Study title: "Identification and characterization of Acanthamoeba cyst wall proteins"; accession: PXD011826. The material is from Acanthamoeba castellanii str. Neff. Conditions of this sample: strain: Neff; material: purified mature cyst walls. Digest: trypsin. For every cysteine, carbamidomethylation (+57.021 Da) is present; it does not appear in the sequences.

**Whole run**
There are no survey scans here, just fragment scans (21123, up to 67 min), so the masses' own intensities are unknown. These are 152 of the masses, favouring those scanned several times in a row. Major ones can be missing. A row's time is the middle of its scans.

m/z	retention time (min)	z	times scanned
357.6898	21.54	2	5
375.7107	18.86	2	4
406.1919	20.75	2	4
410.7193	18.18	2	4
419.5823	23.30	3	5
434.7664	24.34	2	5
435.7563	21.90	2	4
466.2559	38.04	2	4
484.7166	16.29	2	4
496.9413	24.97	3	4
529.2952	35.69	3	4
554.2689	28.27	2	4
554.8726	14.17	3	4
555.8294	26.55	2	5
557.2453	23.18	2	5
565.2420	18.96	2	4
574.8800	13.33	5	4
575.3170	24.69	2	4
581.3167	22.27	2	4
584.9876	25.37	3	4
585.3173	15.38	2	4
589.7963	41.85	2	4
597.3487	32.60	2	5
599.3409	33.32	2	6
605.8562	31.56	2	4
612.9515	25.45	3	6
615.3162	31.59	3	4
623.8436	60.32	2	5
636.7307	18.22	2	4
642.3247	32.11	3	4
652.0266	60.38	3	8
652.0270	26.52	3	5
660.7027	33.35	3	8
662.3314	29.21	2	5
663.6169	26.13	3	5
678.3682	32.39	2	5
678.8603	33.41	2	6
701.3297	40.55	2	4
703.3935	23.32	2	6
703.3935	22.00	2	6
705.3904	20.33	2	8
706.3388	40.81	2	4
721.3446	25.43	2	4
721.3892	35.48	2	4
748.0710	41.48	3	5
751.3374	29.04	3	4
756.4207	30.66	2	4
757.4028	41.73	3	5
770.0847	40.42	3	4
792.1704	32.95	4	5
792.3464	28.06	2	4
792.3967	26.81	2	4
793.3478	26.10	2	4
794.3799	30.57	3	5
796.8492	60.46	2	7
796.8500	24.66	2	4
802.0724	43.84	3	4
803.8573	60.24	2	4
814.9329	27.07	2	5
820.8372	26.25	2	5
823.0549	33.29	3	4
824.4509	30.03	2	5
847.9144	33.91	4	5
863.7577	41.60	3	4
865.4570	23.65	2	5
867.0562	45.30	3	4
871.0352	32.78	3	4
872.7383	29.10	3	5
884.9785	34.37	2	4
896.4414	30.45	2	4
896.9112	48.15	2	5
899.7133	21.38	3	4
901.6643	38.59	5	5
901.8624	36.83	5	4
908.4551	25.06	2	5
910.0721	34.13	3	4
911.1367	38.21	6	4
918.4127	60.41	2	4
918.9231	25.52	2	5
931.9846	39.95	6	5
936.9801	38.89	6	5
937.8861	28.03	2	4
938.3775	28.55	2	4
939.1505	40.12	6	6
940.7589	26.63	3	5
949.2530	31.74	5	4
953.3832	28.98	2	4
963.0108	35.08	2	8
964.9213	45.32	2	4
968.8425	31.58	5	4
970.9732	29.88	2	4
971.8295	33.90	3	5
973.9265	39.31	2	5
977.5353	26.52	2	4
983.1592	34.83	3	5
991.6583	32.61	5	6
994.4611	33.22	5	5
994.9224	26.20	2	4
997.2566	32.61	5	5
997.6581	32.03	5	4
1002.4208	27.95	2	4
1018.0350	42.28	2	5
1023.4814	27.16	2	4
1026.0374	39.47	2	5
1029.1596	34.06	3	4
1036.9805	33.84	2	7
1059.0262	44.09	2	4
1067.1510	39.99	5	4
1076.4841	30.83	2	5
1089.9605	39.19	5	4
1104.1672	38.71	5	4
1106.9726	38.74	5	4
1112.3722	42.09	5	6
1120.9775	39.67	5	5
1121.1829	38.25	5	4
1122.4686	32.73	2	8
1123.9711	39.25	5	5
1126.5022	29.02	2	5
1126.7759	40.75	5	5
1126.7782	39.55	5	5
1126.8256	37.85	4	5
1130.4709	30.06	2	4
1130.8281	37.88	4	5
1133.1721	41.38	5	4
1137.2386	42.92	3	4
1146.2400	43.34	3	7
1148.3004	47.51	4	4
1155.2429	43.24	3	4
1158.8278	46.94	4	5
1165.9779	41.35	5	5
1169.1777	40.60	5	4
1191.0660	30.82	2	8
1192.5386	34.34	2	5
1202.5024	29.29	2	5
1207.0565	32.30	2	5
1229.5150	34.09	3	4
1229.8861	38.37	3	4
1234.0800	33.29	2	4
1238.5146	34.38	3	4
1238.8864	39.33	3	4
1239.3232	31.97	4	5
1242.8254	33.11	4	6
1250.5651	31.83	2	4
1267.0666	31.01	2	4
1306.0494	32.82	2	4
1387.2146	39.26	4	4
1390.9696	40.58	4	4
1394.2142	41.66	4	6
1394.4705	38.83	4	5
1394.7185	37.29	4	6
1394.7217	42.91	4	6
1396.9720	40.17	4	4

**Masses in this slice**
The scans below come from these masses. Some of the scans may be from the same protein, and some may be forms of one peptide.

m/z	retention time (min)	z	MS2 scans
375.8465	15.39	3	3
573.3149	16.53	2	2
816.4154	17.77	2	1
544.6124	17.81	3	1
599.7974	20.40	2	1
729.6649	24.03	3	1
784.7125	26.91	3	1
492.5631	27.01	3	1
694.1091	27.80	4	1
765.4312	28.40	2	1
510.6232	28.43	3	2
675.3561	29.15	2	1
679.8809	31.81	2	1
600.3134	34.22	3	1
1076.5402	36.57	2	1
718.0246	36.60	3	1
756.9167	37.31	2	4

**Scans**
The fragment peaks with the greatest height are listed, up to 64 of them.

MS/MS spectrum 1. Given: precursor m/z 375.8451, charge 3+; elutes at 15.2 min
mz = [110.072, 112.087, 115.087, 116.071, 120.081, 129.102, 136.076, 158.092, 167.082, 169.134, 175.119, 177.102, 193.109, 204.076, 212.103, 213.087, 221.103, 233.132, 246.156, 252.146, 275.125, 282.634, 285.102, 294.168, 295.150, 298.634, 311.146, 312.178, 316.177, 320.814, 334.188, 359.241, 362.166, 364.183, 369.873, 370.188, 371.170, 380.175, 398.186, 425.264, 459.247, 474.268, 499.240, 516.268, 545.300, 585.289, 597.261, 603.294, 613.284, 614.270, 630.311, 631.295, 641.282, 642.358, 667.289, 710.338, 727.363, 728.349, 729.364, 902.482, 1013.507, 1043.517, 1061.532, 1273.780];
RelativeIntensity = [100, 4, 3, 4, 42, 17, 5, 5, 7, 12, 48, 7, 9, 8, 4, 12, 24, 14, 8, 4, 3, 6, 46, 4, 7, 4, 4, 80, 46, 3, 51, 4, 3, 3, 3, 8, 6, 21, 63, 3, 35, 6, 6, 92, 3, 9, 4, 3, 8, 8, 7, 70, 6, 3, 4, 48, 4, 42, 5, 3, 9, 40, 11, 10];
Explained peaks: nothing assigned
Sequence: none found

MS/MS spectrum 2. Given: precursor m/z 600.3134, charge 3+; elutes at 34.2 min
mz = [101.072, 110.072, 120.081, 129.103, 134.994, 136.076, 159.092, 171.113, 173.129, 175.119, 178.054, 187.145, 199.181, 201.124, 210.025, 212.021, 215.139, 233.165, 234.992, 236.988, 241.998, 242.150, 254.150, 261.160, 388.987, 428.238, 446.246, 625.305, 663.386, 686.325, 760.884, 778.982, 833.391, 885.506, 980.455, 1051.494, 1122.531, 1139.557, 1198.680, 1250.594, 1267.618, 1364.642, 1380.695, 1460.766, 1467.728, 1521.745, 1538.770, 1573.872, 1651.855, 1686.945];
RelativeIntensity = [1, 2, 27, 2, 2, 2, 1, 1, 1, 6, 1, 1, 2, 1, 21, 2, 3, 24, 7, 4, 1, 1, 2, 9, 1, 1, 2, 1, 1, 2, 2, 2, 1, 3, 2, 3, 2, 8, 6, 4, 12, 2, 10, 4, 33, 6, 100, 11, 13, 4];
Explained peaks:
175.119  y(1)
446.246  y(3)
1139.557  y(10)
1267.618  y(11)
1380.695  y(12)
1467.728  y(13)
1538.770  y(14)
1651.855  y(15)
261.160  b(2)
428.238  y(3)-H2O
686.325  y(6)-NH3
833.391  y(7)-NH3
980.455  y(8)-NH3
1051.494  y(9)-NH3
1122.531  y(10)-NH3
1250.594  y(11)-NH3
625.305  y(11)-H2O++
1521.745  y(14)-NH3
760.884  y(14)-H2O++
233.165  a(2)
173.129  int. SL-CO
201.124  int. SL
242.150  int. LQ
101.072  imm Q
120.081  imm F
Sequence: FLASLQAAFFAADRDR (confident)

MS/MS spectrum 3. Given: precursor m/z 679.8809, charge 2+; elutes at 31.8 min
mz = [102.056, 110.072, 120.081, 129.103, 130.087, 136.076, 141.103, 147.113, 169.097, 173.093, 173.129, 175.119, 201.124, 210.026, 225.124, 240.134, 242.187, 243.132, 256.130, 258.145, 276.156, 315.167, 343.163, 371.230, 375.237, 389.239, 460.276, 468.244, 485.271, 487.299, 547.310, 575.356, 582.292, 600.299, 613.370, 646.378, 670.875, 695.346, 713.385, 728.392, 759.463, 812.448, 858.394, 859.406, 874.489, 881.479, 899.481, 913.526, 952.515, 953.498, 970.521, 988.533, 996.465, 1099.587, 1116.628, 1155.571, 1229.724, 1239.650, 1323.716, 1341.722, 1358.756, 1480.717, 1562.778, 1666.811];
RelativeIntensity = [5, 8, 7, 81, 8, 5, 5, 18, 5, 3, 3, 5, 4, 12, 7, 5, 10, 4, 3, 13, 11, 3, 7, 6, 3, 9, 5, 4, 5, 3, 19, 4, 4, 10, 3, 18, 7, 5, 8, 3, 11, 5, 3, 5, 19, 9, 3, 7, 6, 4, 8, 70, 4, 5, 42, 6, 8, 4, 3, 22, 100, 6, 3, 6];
Explained peaks:
147.113  y(1)
276.156  y(2)
389.239  y(3)
460.276  y(4)
547.310  y(5)
646.378  y(6)
759.463  y(7)
874.489  y(8)
988.533  y(9)
1116.628  y(10)
243.132  b(2)
371.230  b(3)
485.271  b(4)
600.299  b(5)
713.385  b(6)
812.448  b(7)
899.481  b(8)
970.521  b(9)
129.103  y(1)-H2O
130.087  y(1)-NH3
258.145  y(2)-H2O
225.124  b(2)-H2O
468.244  b(4)-NH3
582.292  b(5)-H2O
881.479  b(8)-H2O
952.515  b(9)-H2O
953.498  b(9)-NH3
102.056  a(1)
670.875  prec-H2O++
1358.756  prec
242.187  int. LK
343.163  int. NDI
Sequence: (ac)-SLKNDIVSALEK (confident)

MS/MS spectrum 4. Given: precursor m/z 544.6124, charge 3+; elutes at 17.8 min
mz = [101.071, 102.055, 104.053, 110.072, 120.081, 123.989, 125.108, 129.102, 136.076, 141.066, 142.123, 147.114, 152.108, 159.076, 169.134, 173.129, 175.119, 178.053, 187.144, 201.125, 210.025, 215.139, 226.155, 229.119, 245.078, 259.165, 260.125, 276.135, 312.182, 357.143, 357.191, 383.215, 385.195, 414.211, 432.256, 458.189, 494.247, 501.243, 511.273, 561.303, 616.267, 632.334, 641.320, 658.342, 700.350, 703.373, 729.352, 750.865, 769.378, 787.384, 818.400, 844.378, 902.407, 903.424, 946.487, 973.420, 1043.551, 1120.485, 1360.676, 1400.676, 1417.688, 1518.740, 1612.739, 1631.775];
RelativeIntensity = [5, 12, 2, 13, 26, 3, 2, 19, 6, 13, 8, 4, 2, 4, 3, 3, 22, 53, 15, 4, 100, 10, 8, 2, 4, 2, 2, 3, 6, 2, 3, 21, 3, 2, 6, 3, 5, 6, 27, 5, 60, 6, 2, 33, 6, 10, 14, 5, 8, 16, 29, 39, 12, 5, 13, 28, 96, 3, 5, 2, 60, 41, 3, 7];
Explained peaks:
175.119  y(1)
432.256  y(4)
561.303  y(5)
632.334  y(6)
703.373  y(7)
818.400  y(8)
946.487  y(9)
1043.551  y(10)
1360.676  y(13)
1417.688  y(14)
1518.740  y(15)
215.139  b(2)
729.352  b(15)++
1400.676  y(14)-NH3
700.350  y(14)-H2O++
750.865  y(15)-H2O++
187.144  a(2)
260.125  int. TGT
102.055  imm E
Sequence: LTGTTDPKDAAEGSIR (confident)

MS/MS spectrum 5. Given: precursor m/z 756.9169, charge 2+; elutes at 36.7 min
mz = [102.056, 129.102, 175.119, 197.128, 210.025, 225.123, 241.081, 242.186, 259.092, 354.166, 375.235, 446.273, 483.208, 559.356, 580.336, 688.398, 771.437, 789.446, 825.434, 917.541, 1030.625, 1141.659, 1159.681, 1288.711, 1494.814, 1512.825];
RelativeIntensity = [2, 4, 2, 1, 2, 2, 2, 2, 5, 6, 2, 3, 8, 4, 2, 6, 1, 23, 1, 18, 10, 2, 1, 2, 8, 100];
Explained peaks:
175.119  y(1)
375.235  y(3)
446.273  y(4)
559.356  y(5)
688.398  y(6)
789.446  y(7)
917.541  y(8)
1030.625  y(9)
580.336  y(10)++
1288.711  y(11)
225.123  b(2)
354.166  b(3)
483.208  b(4)
825.434  b(7)
771.437  y(7)-H2O
1141.659  y(10)-H2O
197.128  a(2)
1512.825  prec
241.081  int. EE-H2O
242.186  int. LK
259.092  int. EE
102.056  imm E
Sequence: (pyro)-QLEELKTELASLR (confident)

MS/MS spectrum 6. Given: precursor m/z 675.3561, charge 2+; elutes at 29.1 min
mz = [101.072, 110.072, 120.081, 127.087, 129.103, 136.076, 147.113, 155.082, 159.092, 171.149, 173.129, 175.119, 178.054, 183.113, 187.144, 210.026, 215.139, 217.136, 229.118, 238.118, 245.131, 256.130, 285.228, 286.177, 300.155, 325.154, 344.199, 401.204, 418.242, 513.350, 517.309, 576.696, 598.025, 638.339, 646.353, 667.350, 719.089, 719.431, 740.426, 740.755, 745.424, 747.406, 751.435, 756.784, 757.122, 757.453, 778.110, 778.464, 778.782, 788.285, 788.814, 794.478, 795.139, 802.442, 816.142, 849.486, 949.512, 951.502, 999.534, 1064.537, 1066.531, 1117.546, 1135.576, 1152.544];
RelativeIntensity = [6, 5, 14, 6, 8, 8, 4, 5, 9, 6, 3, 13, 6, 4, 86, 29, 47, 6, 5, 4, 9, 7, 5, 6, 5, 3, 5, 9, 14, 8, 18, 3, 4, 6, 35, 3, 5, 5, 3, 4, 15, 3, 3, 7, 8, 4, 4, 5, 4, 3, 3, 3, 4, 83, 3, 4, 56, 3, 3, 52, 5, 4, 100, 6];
Explained peaks:
175.119  y(1)
418.242  y(4)
517.309  y(5)
646.353  y(6)
745.424  y(7)
802.442  y(8)
949.512  y(9)
1064.537  y(10)
1135.576  y(11)
215.139  b(2)
286.177  b(3)
401.204  b(4)
187.144  a(2)
229.118  int. VE
300.155  int. LAD
120.081  imm F
Sequence: TLADFGVEVGSVR (confident)

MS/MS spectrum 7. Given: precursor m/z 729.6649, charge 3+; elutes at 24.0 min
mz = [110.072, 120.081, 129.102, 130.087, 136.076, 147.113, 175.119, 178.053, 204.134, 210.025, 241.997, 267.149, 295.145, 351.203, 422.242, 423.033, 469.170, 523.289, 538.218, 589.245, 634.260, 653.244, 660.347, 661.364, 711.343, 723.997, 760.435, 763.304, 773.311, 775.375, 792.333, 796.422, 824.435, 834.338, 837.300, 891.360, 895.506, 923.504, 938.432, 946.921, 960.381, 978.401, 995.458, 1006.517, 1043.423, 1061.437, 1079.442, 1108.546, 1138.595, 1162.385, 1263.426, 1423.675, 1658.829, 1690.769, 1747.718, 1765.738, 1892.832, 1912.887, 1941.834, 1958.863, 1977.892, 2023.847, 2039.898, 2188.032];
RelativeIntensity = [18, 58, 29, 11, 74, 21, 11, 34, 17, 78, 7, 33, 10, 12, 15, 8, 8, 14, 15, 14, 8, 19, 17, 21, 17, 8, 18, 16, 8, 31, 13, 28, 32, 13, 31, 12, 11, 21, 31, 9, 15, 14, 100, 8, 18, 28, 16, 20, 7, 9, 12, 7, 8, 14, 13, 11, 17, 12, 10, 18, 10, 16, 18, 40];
Explained peaks:
147.113  y(1)
204.134  y(2)
351.203  y(3)
422.242  y(4)
523.289  y(5)
660.347  y(6)
775.375  y(7)
938.432  y(8)
995.458  y(9)
1108.546  y(10)
1690.769  y(16)
1892.832  y(18)
946.921  y(18)++
2039.898  y(19)
295.145  b(2)
634.260  b(5)
763.304  b(6)
834.338  b(7)
891.360  b(8)
978.401  b(9)
1079.442  b(10)
1765.738  b(16)
129.102  y(1)-H2O
130.087  y(1)-NH3
960.381  b(9)-H2O
1061.437  b(10)-H2O
1747.718  b(16)-H2O
267.149  a(2)
723.997  prec-NH3+++
469.170  int. SDHE
110.072  imm H
120.081  imm F
136.076  imm Y
Sequence: FFSDHEAGSTLGYDHTAFGK (confident)

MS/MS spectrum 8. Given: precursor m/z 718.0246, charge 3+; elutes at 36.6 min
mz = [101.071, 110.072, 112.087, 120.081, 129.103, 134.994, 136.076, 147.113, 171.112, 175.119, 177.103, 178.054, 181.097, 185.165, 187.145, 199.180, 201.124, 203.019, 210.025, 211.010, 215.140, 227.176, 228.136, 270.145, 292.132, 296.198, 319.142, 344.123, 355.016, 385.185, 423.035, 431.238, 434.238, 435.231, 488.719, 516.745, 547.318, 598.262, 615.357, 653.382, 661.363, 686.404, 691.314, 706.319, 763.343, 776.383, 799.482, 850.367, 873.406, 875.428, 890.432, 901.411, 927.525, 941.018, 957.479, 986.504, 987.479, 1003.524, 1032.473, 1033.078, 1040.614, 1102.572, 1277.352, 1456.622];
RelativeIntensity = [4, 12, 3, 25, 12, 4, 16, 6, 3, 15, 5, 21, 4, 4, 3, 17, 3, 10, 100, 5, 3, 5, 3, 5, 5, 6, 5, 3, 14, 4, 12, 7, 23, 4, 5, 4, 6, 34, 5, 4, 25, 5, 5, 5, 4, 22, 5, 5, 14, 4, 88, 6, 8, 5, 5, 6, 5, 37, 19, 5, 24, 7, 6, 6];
Explained peaks:
175.119  y(1)
434.238  y(4)
547.318  y(5)
661.363  y(6)
776.383  y(7)
890.432  y(8)
1003.524  y(9)
1102.572  y(10)
763.343  b(7)
850.367  b(8)
873.406  y(8)-NH3
986.504  y(9)-NH3
598.262  b(6)-H2O
1032.473  b(10)-H2O
171.112  int. LG
201.124  int. SL
228.136  int. LN
319.142  int. GFN
344.123  int. NDN
112.087  imm R-NH3
120.081  imm F
Sequence: EPGFNAFSLSVLNDNLGTTR (confident)

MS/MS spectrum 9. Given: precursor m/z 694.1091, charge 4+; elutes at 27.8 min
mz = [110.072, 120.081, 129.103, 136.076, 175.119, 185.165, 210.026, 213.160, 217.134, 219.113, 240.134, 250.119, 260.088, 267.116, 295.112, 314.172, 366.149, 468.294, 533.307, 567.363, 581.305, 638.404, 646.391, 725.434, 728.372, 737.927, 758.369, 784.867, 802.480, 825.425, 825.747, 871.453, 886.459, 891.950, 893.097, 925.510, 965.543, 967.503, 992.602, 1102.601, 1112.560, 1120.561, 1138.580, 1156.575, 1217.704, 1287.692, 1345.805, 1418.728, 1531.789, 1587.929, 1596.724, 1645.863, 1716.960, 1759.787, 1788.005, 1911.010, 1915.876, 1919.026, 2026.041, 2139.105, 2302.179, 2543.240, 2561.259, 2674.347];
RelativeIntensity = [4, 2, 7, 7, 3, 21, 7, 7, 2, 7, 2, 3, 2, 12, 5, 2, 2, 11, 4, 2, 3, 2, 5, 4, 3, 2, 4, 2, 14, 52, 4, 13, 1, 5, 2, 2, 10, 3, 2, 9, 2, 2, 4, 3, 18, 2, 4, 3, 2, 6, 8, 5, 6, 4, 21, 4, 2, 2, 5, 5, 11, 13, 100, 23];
Explained peaks:
175.119  y(1)
533.307  y(5)
646.391  y(6)
802.480  y(8)
965.543  y(9)
1102.601  y(10)
1287.692  y(12)
1418.728  y(13)
1531.789  y(14)
1645.863  y(15)
891.950  y(16)++
1911.010  y(17)
2026.041  y(18)
2139.105  y(19)
2302.179  y(20)
825.425  y(22)+++
2561.259  y(23)
2674.347  y(24)
213.160  b(2)
2543.240  y(23)-H2O
1112.560  b(20)-NH3++
185.165  a(2)
260.088  int. SGD
110.072  imm H
136.076  imm Y
Sequence: VLSGDYLDKHNLMGQHYGVISAISR (confident)
Looks chimeric with: YMAELEKPGAGPLSAVPPVR (3+), giving b(2) 295.112, b(3) 366.149, y(4) 468.294, y(5) 567.363, y(6) 638.404, y(7) 725.434, y(13) 1217.704, y(14) 1345.805, y(16) 1587.929, y(17) 1716.960, y(18) 1788.005

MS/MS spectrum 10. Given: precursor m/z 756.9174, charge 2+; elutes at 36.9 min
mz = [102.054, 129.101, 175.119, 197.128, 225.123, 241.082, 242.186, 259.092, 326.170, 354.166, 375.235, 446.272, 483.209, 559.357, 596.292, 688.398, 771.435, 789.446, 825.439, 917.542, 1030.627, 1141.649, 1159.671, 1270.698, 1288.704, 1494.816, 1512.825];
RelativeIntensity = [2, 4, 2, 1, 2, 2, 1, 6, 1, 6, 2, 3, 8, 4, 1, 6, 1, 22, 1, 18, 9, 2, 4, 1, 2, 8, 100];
Same precursor as scan 5 and at about the same time. The peaks in common include that scan's y(3), y(4), y(5), y(6), y(7), y(8), y(9) and y(11).
Explained peaks:
175.119  y(1)
375.235  y(3)
446.272  y(4)
559.357  y(5)
688.398  y(6)
789.446  y(7)
917.542  y(8)
1030.627  y(9)
1159.671  y(10)
1288.704  y(11)
225.123  b(2)
354.166  b(3)
483.209  b(4)
596.292  b(5)
825.439  b(7)
771.435  y(7)-H2O
1141.649  y(10)-H2O
1270.698  y(11)-H2O
197.128  a(2)
326.170  a(3)
1512.825  prec
241.082  int. EE-H2O
242.186  int. LK
259.092  int. EE
102.054  imm E
Sequence: (pyro)-QLEELKTELASLR (confident)

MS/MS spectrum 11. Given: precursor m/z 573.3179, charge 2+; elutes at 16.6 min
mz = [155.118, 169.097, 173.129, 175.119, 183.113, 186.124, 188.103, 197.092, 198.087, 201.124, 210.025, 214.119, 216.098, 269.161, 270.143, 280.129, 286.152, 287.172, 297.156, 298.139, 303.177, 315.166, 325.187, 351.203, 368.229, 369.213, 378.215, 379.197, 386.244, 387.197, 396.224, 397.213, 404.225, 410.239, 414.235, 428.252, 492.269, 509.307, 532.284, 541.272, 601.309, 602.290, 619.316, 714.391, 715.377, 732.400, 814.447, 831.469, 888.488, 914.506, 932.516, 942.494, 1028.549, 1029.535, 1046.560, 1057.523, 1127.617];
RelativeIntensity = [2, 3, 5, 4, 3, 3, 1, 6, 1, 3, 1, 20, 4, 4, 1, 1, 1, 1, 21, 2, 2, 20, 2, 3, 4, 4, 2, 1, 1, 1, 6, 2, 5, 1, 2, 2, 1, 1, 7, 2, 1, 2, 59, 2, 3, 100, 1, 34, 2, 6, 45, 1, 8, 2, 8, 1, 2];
Explained peaks:
175.119  y(1)
303.177  y(2)
404.225  y(3)
532.284  y(4)
619.316  y(5)
732.400  y(6)
831.469  y(7)
932.516  y(8)
1046.560  y(9)
214.119  b(2)
315.166  b(3)
414.235  b(4)
286.152  y(2)-NH3
387.197  y(3)-NH3
601.309  y(5)-H2O
602.290  y(5)-NH3
714.391  y(6)-H2O
715.377  y(6)-NH3
814.447  y(7)-NH3
914.506  y(8)-H2O
1028.549  y(9)-H2O
1029.535  y(9)-NH3
197.092  b(2)-NH3
297.156  b(3)-H2O
298.139  b(3)-NH3
396.224  b(4)-H2O
397.213  b(4)-NH3
509.307  b(5)-H2O
186.124  a(2)
287.172  a(3)
173.129  int. TV-CO
183.113  int. TV-H2O
188.103  int. NT-CO
198.087  int. NT-H2O
201.124  int. TV
216.098  int. NT
428.252  int. NTVI
Sequence: VNTVISQTQR (confident)

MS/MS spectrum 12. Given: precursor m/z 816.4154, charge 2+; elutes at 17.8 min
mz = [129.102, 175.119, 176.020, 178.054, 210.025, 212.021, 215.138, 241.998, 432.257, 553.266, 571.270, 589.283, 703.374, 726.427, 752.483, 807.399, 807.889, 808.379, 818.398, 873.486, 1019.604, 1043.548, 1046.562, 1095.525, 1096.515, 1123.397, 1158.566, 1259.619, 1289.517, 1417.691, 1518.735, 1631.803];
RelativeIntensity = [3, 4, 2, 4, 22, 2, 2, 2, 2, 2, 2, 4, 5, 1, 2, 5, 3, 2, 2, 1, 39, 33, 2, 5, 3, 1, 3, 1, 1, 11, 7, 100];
Same neutral mass as scan 4, at another charge and at about the same time. Shared peaks include scan 4's b(2), y(1), y(4), y(7), y(8), y(10), y(14) and y(15).
Explained peaks:
175.119  y(1)
432.257  y(4)
703.374  y(7)
818.398  y(8)
1043.548  y(10)
1158.566  y(11)
1259.619  y(12)
1417.691  y(14)
1518.735  y(15)
215.138  b(2)
589.283  b(6)
571.270  b(6)-H2O
807.399  prec-H2O++
Sequence: LTGTTDPKDAAEGSIR (confident)

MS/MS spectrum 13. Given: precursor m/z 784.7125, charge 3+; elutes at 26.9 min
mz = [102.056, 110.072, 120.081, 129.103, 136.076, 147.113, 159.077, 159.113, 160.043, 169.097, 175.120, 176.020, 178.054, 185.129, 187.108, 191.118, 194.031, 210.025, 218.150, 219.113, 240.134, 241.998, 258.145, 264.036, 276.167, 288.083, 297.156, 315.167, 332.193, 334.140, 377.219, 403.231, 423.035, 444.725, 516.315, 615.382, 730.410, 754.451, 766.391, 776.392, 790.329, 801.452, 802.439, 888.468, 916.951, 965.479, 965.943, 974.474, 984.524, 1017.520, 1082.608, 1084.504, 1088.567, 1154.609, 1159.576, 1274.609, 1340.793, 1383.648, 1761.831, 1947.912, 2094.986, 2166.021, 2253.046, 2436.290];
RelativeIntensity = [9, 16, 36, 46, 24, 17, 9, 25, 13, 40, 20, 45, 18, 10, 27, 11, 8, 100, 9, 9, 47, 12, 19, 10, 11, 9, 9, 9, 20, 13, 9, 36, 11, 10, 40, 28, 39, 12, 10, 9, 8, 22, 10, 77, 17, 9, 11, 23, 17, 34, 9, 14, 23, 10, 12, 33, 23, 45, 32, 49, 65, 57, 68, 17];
Explained peaks:
147.113  y(1)
218.150  y(2)
332.193  y(3)
403.231  y(4)
516.315  y(5)
615.382  y(6)
730.410  y(7)
801.452  y(8)
1017.520  y(10)
1088.567  y(11)
766.391  y(15)++
916.951  y(18)++
1947.912  y(19)
2094.986  y(20)
2166.021  y(21)
2253.046  y(22)
187.108  b(2)
258.145  b(3)
129.103  y(1)-H2O
315.167  y(3)-NH3
965.943  y(19)-NH3++
169.097  b(2)-H2O
240.134  b(3)-H2O
159.113  a(2)
159.077  int. SA
185.129  int. LA
191.118  int. AF-CO
219.113  int. AF
334.140  int. AFD
102.056  imm E
120.081  imm F
Sequence: VSAFDATEEKDAAESADVLANAK (confident)

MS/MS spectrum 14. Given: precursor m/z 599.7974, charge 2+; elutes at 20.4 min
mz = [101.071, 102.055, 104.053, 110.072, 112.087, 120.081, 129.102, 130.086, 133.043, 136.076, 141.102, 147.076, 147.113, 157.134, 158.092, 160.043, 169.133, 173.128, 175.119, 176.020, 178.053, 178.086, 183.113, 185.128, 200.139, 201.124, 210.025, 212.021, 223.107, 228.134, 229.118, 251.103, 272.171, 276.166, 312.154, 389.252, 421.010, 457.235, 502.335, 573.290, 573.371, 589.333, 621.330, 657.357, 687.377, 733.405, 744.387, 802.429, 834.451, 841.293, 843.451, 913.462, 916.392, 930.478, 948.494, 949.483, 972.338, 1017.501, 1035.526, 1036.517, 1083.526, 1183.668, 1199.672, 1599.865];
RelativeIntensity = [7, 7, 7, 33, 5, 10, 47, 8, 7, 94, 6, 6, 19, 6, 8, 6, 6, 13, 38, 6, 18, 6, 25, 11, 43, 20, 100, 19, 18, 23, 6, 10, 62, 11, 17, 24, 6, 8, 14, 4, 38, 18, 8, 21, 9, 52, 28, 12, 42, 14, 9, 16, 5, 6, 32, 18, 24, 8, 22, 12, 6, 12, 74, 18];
Explained peaks:
175.119  y(1)
276.166  y(2)
389.252  y(3)
502.335  y(4)
573.371  y(5)
733.405  y(6)
834.451  y(7)
948.494  y(8)
1035.526  y(9)
251.103  b(2)
158.092  y(1)-NH3
930.478  y(8)-H2O
223.107  a(2)
112.087  imm R-NH3
133.043  imm C(cam)
136.076  imm Y
Sequence: YSNTCAILTR (confident)

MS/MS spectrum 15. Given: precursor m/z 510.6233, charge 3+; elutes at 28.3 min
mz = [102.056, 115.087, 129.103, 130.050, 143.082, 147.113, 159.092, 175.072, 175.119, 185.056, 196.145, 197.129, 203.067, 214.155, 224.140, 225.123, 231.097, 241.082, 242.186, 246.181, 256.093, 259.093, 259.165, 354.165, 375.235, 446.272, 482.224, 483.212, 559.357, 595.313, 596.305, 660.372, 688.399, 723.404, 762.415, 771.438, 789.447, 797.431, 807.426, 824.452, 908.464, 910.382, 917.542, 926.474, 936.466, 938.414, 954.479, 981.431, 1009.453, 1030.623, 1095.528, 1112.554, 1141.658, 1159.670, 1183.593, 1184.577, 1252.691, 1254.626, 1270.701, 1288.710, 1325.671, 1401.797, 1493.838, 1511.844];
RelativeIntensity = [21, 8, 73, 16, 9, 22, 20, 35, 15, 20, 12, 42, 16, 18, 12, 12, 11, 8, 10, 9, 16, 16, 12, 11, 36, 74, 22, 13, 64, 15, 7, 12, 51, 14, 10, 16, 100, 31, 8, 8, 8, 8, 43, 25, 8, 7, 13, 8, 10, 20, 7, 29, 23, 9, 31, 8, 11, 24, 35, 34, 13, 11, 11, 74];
Compared with scan 10, the neutral mass is about 17.03 Da heavier. Recurring here: scan 10's y(4), y(5), y(6), y(7), y(8), y(9), y(10) and y(11).
Explained peaks:
175.119  y(1)
375.235  y(3)
446.272  y(4)
559.357  y(5)
688.399  y(6)
789.447  y(7)
917.542  y(8)
1030.623  y(9)
1159.670  y(10)
1288.710  y(11)
1401.797  y(12)
771.438  y(7)-H2O
1141.658  y(10)-H2O
1270.701  y(11)-H2O
224.140  b(2)-H2O
225.123  b(2)-NH3
354.165  b(3)-NH3
482.224  b(4)-H2O
483.212  b(4)-NH3
595.313  b(5)-H2O
723.404  b(6)-H2O
824.452  b(7)-H2O
954.479  b(8)-NH3
214.155  a(2)
231.097  int. TE
241.082  int. EE-H2O
242.186  int. LK
259.093  int. EE
102.056  imm E
Sequence: QLEELKTELASLR (confident)

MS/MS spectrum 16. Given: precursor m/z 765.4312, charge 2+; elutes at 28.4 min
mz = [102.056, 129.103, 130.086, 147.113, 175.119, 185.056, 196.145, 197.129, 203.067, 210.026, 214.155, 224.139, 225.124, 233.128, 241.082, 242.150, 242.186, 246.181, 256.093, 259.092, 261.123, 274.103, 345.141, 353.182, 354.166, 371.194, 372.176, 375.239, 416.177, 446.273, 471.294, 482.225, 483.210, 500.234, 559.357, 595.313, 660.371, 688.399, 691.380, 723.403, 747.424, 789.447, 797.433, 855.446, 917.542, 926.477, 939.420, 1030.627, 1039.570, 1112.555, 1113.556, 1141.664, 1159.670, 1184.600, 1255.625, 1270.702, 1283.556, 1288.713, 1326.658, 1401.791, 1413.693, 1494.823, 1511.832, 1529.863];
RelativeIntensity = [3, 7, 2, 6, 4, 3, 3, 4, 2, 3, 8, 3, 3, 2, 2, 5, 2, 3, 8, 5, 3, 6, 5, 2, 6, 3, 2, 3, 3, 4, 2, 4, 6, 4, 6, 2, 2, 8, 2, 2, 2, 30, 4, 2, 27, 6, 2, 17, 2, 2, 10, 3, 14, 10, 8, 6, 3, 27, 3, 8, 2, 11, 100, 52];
Same neutral mass as scan 15, in a different charge state and at about the same time. Recurring here: that scan's y(5), y(6), y(7), y(8), y(9), y(10), y(11) and y(12).
Explained peaks:
175.119  y(1)
375.239  y(3)
446.273  y(4)
559.357  y(5)
688.399  y(6)
789.447  y(7)
917.542  y(8)
1030.627  y(9)
1159.670  y(10)
1288.713  y(11)
1401.791  y(12)
242.150  b(2)
371.194  b(3)
500.234  b(4)
1141.664  y(10)-H2O
1270.702  y(11)-H2O
224.139  b(2)-H2O
225.124  b(2)-NH3
353.182  b(3)-H2O
354.166  b(3)-NH3
482.225  b(4)-H2O
483.210  b(4)-NH3
595.313  b(5)-H2O
723.403  b(6)-H2O
214.155  a(2)
1529.863  prec
241.082  int. EE-H2O
242.186  int. LK
259.092  int. EE
372.176  int. LEE
102.056  imm E
Sequence: QLEELKTELASLR (confident)

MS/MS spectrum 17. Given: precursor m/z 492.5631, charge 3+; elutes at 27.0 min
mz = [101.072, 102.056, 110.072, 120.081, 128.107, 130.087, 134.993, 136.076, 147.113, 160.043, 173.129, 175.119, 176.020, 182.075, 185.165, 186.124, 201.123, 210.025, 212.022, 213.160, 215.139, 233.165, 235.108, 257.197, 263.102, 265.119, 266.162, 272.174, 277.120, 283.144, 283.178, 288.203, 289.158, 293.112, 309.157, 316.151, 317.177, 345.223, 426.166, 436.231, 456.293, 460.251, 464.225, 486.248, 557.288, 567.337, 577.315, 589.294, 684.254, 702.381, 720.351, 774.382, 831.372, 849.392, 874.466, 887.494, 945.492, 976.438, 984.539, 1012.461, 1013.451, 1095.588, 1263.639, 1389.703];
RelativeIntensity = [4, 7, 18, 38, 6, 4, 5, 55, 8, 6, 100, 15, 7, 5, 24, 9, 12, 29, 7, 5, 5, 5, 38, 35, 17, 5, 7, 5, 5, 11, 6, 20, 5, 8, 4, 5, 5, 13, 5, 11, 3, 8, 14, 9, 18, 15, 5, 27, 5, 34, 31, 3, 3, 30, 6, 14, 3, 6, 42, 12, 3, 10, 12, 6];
Explained peaks:
147.113  y(1)
486.248  y(4)
557.288  y(5)
720.351  y(6)
849.392  y(7)
1012.461  y(8)
201.123  b(2)
316.151  b(3)
130.087  y(1)-NH3
266.162  y(2)-H2O
173.129  a(2)
426.166  int. DFY
102.056  imm E
110.072  imm H
120.081  imm F
136.076  imm Y
Sequence: SIDFYEYAAMHK selected as M+1 (confident)

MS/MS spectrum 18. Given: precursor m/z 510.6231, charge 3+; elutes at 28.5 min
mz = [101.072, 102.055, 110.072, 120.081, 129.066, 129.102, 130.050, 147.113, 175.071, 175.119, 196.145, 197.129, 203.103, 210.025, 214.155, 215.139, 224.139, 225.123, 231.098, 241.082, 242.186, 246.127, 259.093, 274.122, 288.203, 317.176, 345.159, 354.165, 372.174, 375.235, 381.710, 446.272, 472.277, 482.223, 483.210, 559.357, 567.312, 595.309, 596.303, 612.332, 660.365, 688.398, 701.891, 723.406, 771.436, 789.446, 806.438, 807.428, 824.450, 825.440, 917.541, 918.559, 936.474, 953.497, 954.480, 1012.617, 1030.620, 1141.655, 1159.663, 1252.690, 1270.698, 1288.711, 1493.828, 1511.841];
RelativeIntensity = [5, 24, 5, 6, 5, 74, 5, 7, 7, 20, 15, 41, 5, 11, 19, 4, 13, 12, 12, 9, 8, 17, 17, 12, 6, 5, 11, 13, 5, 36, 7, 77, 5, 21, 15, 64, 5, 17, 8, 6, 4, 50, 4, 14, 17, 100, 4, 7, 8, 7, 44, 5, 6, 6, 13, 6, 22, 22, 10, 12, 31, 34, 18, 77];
The same neutral mass as scan 16, at another charge and at about the same time. The peaks in common include scan 16's y(4), y(5), y(6), y(7), y(8), y(9), y(10) and y(11).
Explained peaks:
175.119  y(1)
288.203  y(2)
375.235  y(3)
446.272  y(4)
559.357  y(5)
688.398  y(6)
789.446  y(7)
917.541  y(8)
1030.620  y(9)
1159.663  y(10)
1288.711  y(11)
771.436  y(7)-H2O
1012.617  y(9)-H2O
1141.655  y(10)-H2O
1270.698  y(11)-H2O
224.139  b(2)-H2O
225.123  b(2)-NH3
354.165  b(3)-NH3
482.223  b(4)-H2O
483.210  b(4)-NH3
595.309  b(5)-H2O
723.406  b(6)-H2O
824.450  b(7)-H2O
825.440  b(7)-NH3
953.497  b(8)-H2O
954.480  b(8)-NH3
101.072  a(1)
214.155  a(2)
203.103  int. TE-CO
231.098  int. TE
241.082  int. EE-H2O
242.186  int. LK
259.093  int. EE
372.174  int. LEE
472.277  int. ELKT
102.055  imm E
Sequence: QLEELKTELASLR (confident)

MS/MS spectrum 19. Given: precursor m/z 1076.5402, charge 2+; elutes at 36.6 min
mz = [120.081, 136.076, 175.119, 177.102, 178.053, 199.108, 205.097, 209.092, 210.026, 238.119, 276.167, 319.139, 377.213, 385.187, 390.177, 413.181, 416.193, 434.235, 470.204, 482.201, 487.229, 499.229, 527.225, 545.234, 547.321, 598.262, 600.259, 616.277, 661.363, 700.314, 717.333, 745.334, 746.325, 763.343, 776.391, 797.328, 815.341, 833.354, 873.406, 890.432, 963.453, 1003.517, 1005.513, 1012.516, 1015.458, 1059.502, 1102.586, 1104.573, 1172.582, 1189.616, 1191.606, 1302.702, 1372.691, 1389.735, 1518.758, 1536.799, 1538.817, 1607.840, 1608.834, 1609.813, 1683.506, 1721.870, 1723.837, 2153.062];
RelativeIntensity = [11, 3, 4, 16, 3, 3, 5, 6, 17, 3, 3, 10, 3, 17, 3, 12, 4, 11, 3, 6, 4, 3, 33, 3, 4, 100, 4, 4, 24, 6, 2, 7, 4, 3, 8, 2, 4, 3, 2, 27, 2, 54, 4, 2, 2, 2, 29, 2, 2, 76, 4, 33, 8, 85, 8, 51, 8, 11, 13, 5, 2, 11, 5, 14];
The same neutral mass as scan 8, at another charge and at about the same time. The peaks in common include scan 8's y(1), y(4), y(5), y(6), y(7), y(8), y(9) and y(10).
Explained peaks:
175.119  y(1)
276.167  y(2)
377.213  y(3)
434.235  y(4)
547.321  y(5)
661.363  y(6)
776.391  y(7)
890.432  y(8)
1003.517  y(9)
1102.586  y(10)
1189.616  y(11)
1302.702  y(12)
1389.735  y(13)
1536.799  y(14)
1607.840  y(15)
1721.870  y(16)
545.234  b(5)
616.277  b(6)
763.343  b(7)
963.453  b(9)
873.406  y(8)-NH3
1172.582  y(11)-NH3
209.092  b(2)-H2O
413.181  b(4)-H2O
527.225  b(5)-H2O
598.262  b(6)-H2O
745.334  b(7)-H2O
833.354  b(8)-NH3
199.108  a(2)
177.102  int. GF-CO
205.097  int. GF
319.139  int. GFN
390.177  int. GFNA
416.193  int. PGFN
487.229  int. PGFNA
120.081  imm F
1608.834  y(15) 13C
Sequence: EPGFNAFSLSVLNDNLGTTR (confident)

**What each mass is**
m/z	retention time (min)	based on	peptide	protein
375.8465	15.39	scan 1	not assigned	-
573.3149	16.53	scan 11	VNTVISQTQR	Ribosomal protein L35, putative (L8HFS1)
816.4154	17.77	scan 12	LTGTTDPKDAAEGSIR	Uncharacterized protein (L8GWD2)
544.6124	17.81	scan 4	LTGTTDPKDAAEGSIR	Uncharacterized protein (L8GWD2)
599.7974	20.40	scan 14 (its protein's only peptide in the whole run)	YSNTCAILTR	ATP synthase subunit epsilon, mitochondrial, putative (L8GI75) (rests on one peptide)
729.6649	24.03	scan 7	FFSDHEAGSTLGYDHTAFGK	Uncharacterized protein (L8GWD2)
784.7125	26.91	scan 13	VSAFDATEEKDAAESADVLANAK	Uncharacterized protein (L8GWD2)
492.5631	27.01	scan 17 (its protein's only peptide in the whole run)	SIDFYEYAAMHK selected as M+1	EF hand domain containing protein (L8GFJ0) (rests on one peptide)
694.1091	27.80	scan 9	VLSGDYLDKHNLMGQHYGVISAISR	Uncharacterized protein (L8GWD2)
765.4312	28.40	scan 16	QLEELKTELASLR	Ribosomal protein L35, putative (L8HFS1)
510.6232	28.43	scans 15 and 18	QLEELKTELASLR	Ribosomal protein L35, putative (L8HFS1)
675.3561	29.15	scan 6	TLADFGVEVGSVR	Uncharacterized protein (L8GWD2)
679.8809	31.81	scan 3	(ac)-SLKNDIVSALEK	Uncharacterized protein (L8GWD2)
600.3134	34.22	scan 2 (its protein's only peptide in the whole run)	FLASLQAAFFAADRDR	EF hand domain containing protein (L8GFJ0) (rests on one peptide)
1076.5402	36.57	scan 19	EPGFNAFSLSVLNDNLGTTR	Uncharacterized protein (L8GWD2)
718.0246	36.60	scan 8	EPGFNAFSLSVLNDNLGTTR	Uncharacterized protein (L8GWD2)
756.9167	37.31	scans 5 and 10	(pyro)-QLEELKTELASLR	Ribosomal protein L35, putative (L8HFS1)

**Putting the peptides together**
- Scans 2 and 17: 2 peptides of EF hand domain containing protein (ACA1_362510, L8GFJ0). These scans cover residues 116-143 of its 227 residues.
- Scans 3, 4, 6, 7, 8, 9, 12, 13 and 19: 7 peptides of Uncharacterized protein (ACA1_352500, L8GWD2). These scans cover residues 2-13, 66-103, 141-160, 216-231, 269-288 and 316-338 of its 343 residues.
- Scans 5, 10, 11, 15, 16 and 18: 2 peptides of Ribosomal protein L35, putative (ACA1_068750, L8HFS1). These scans cover residues 20-32 and 57-66 of its 124 residues.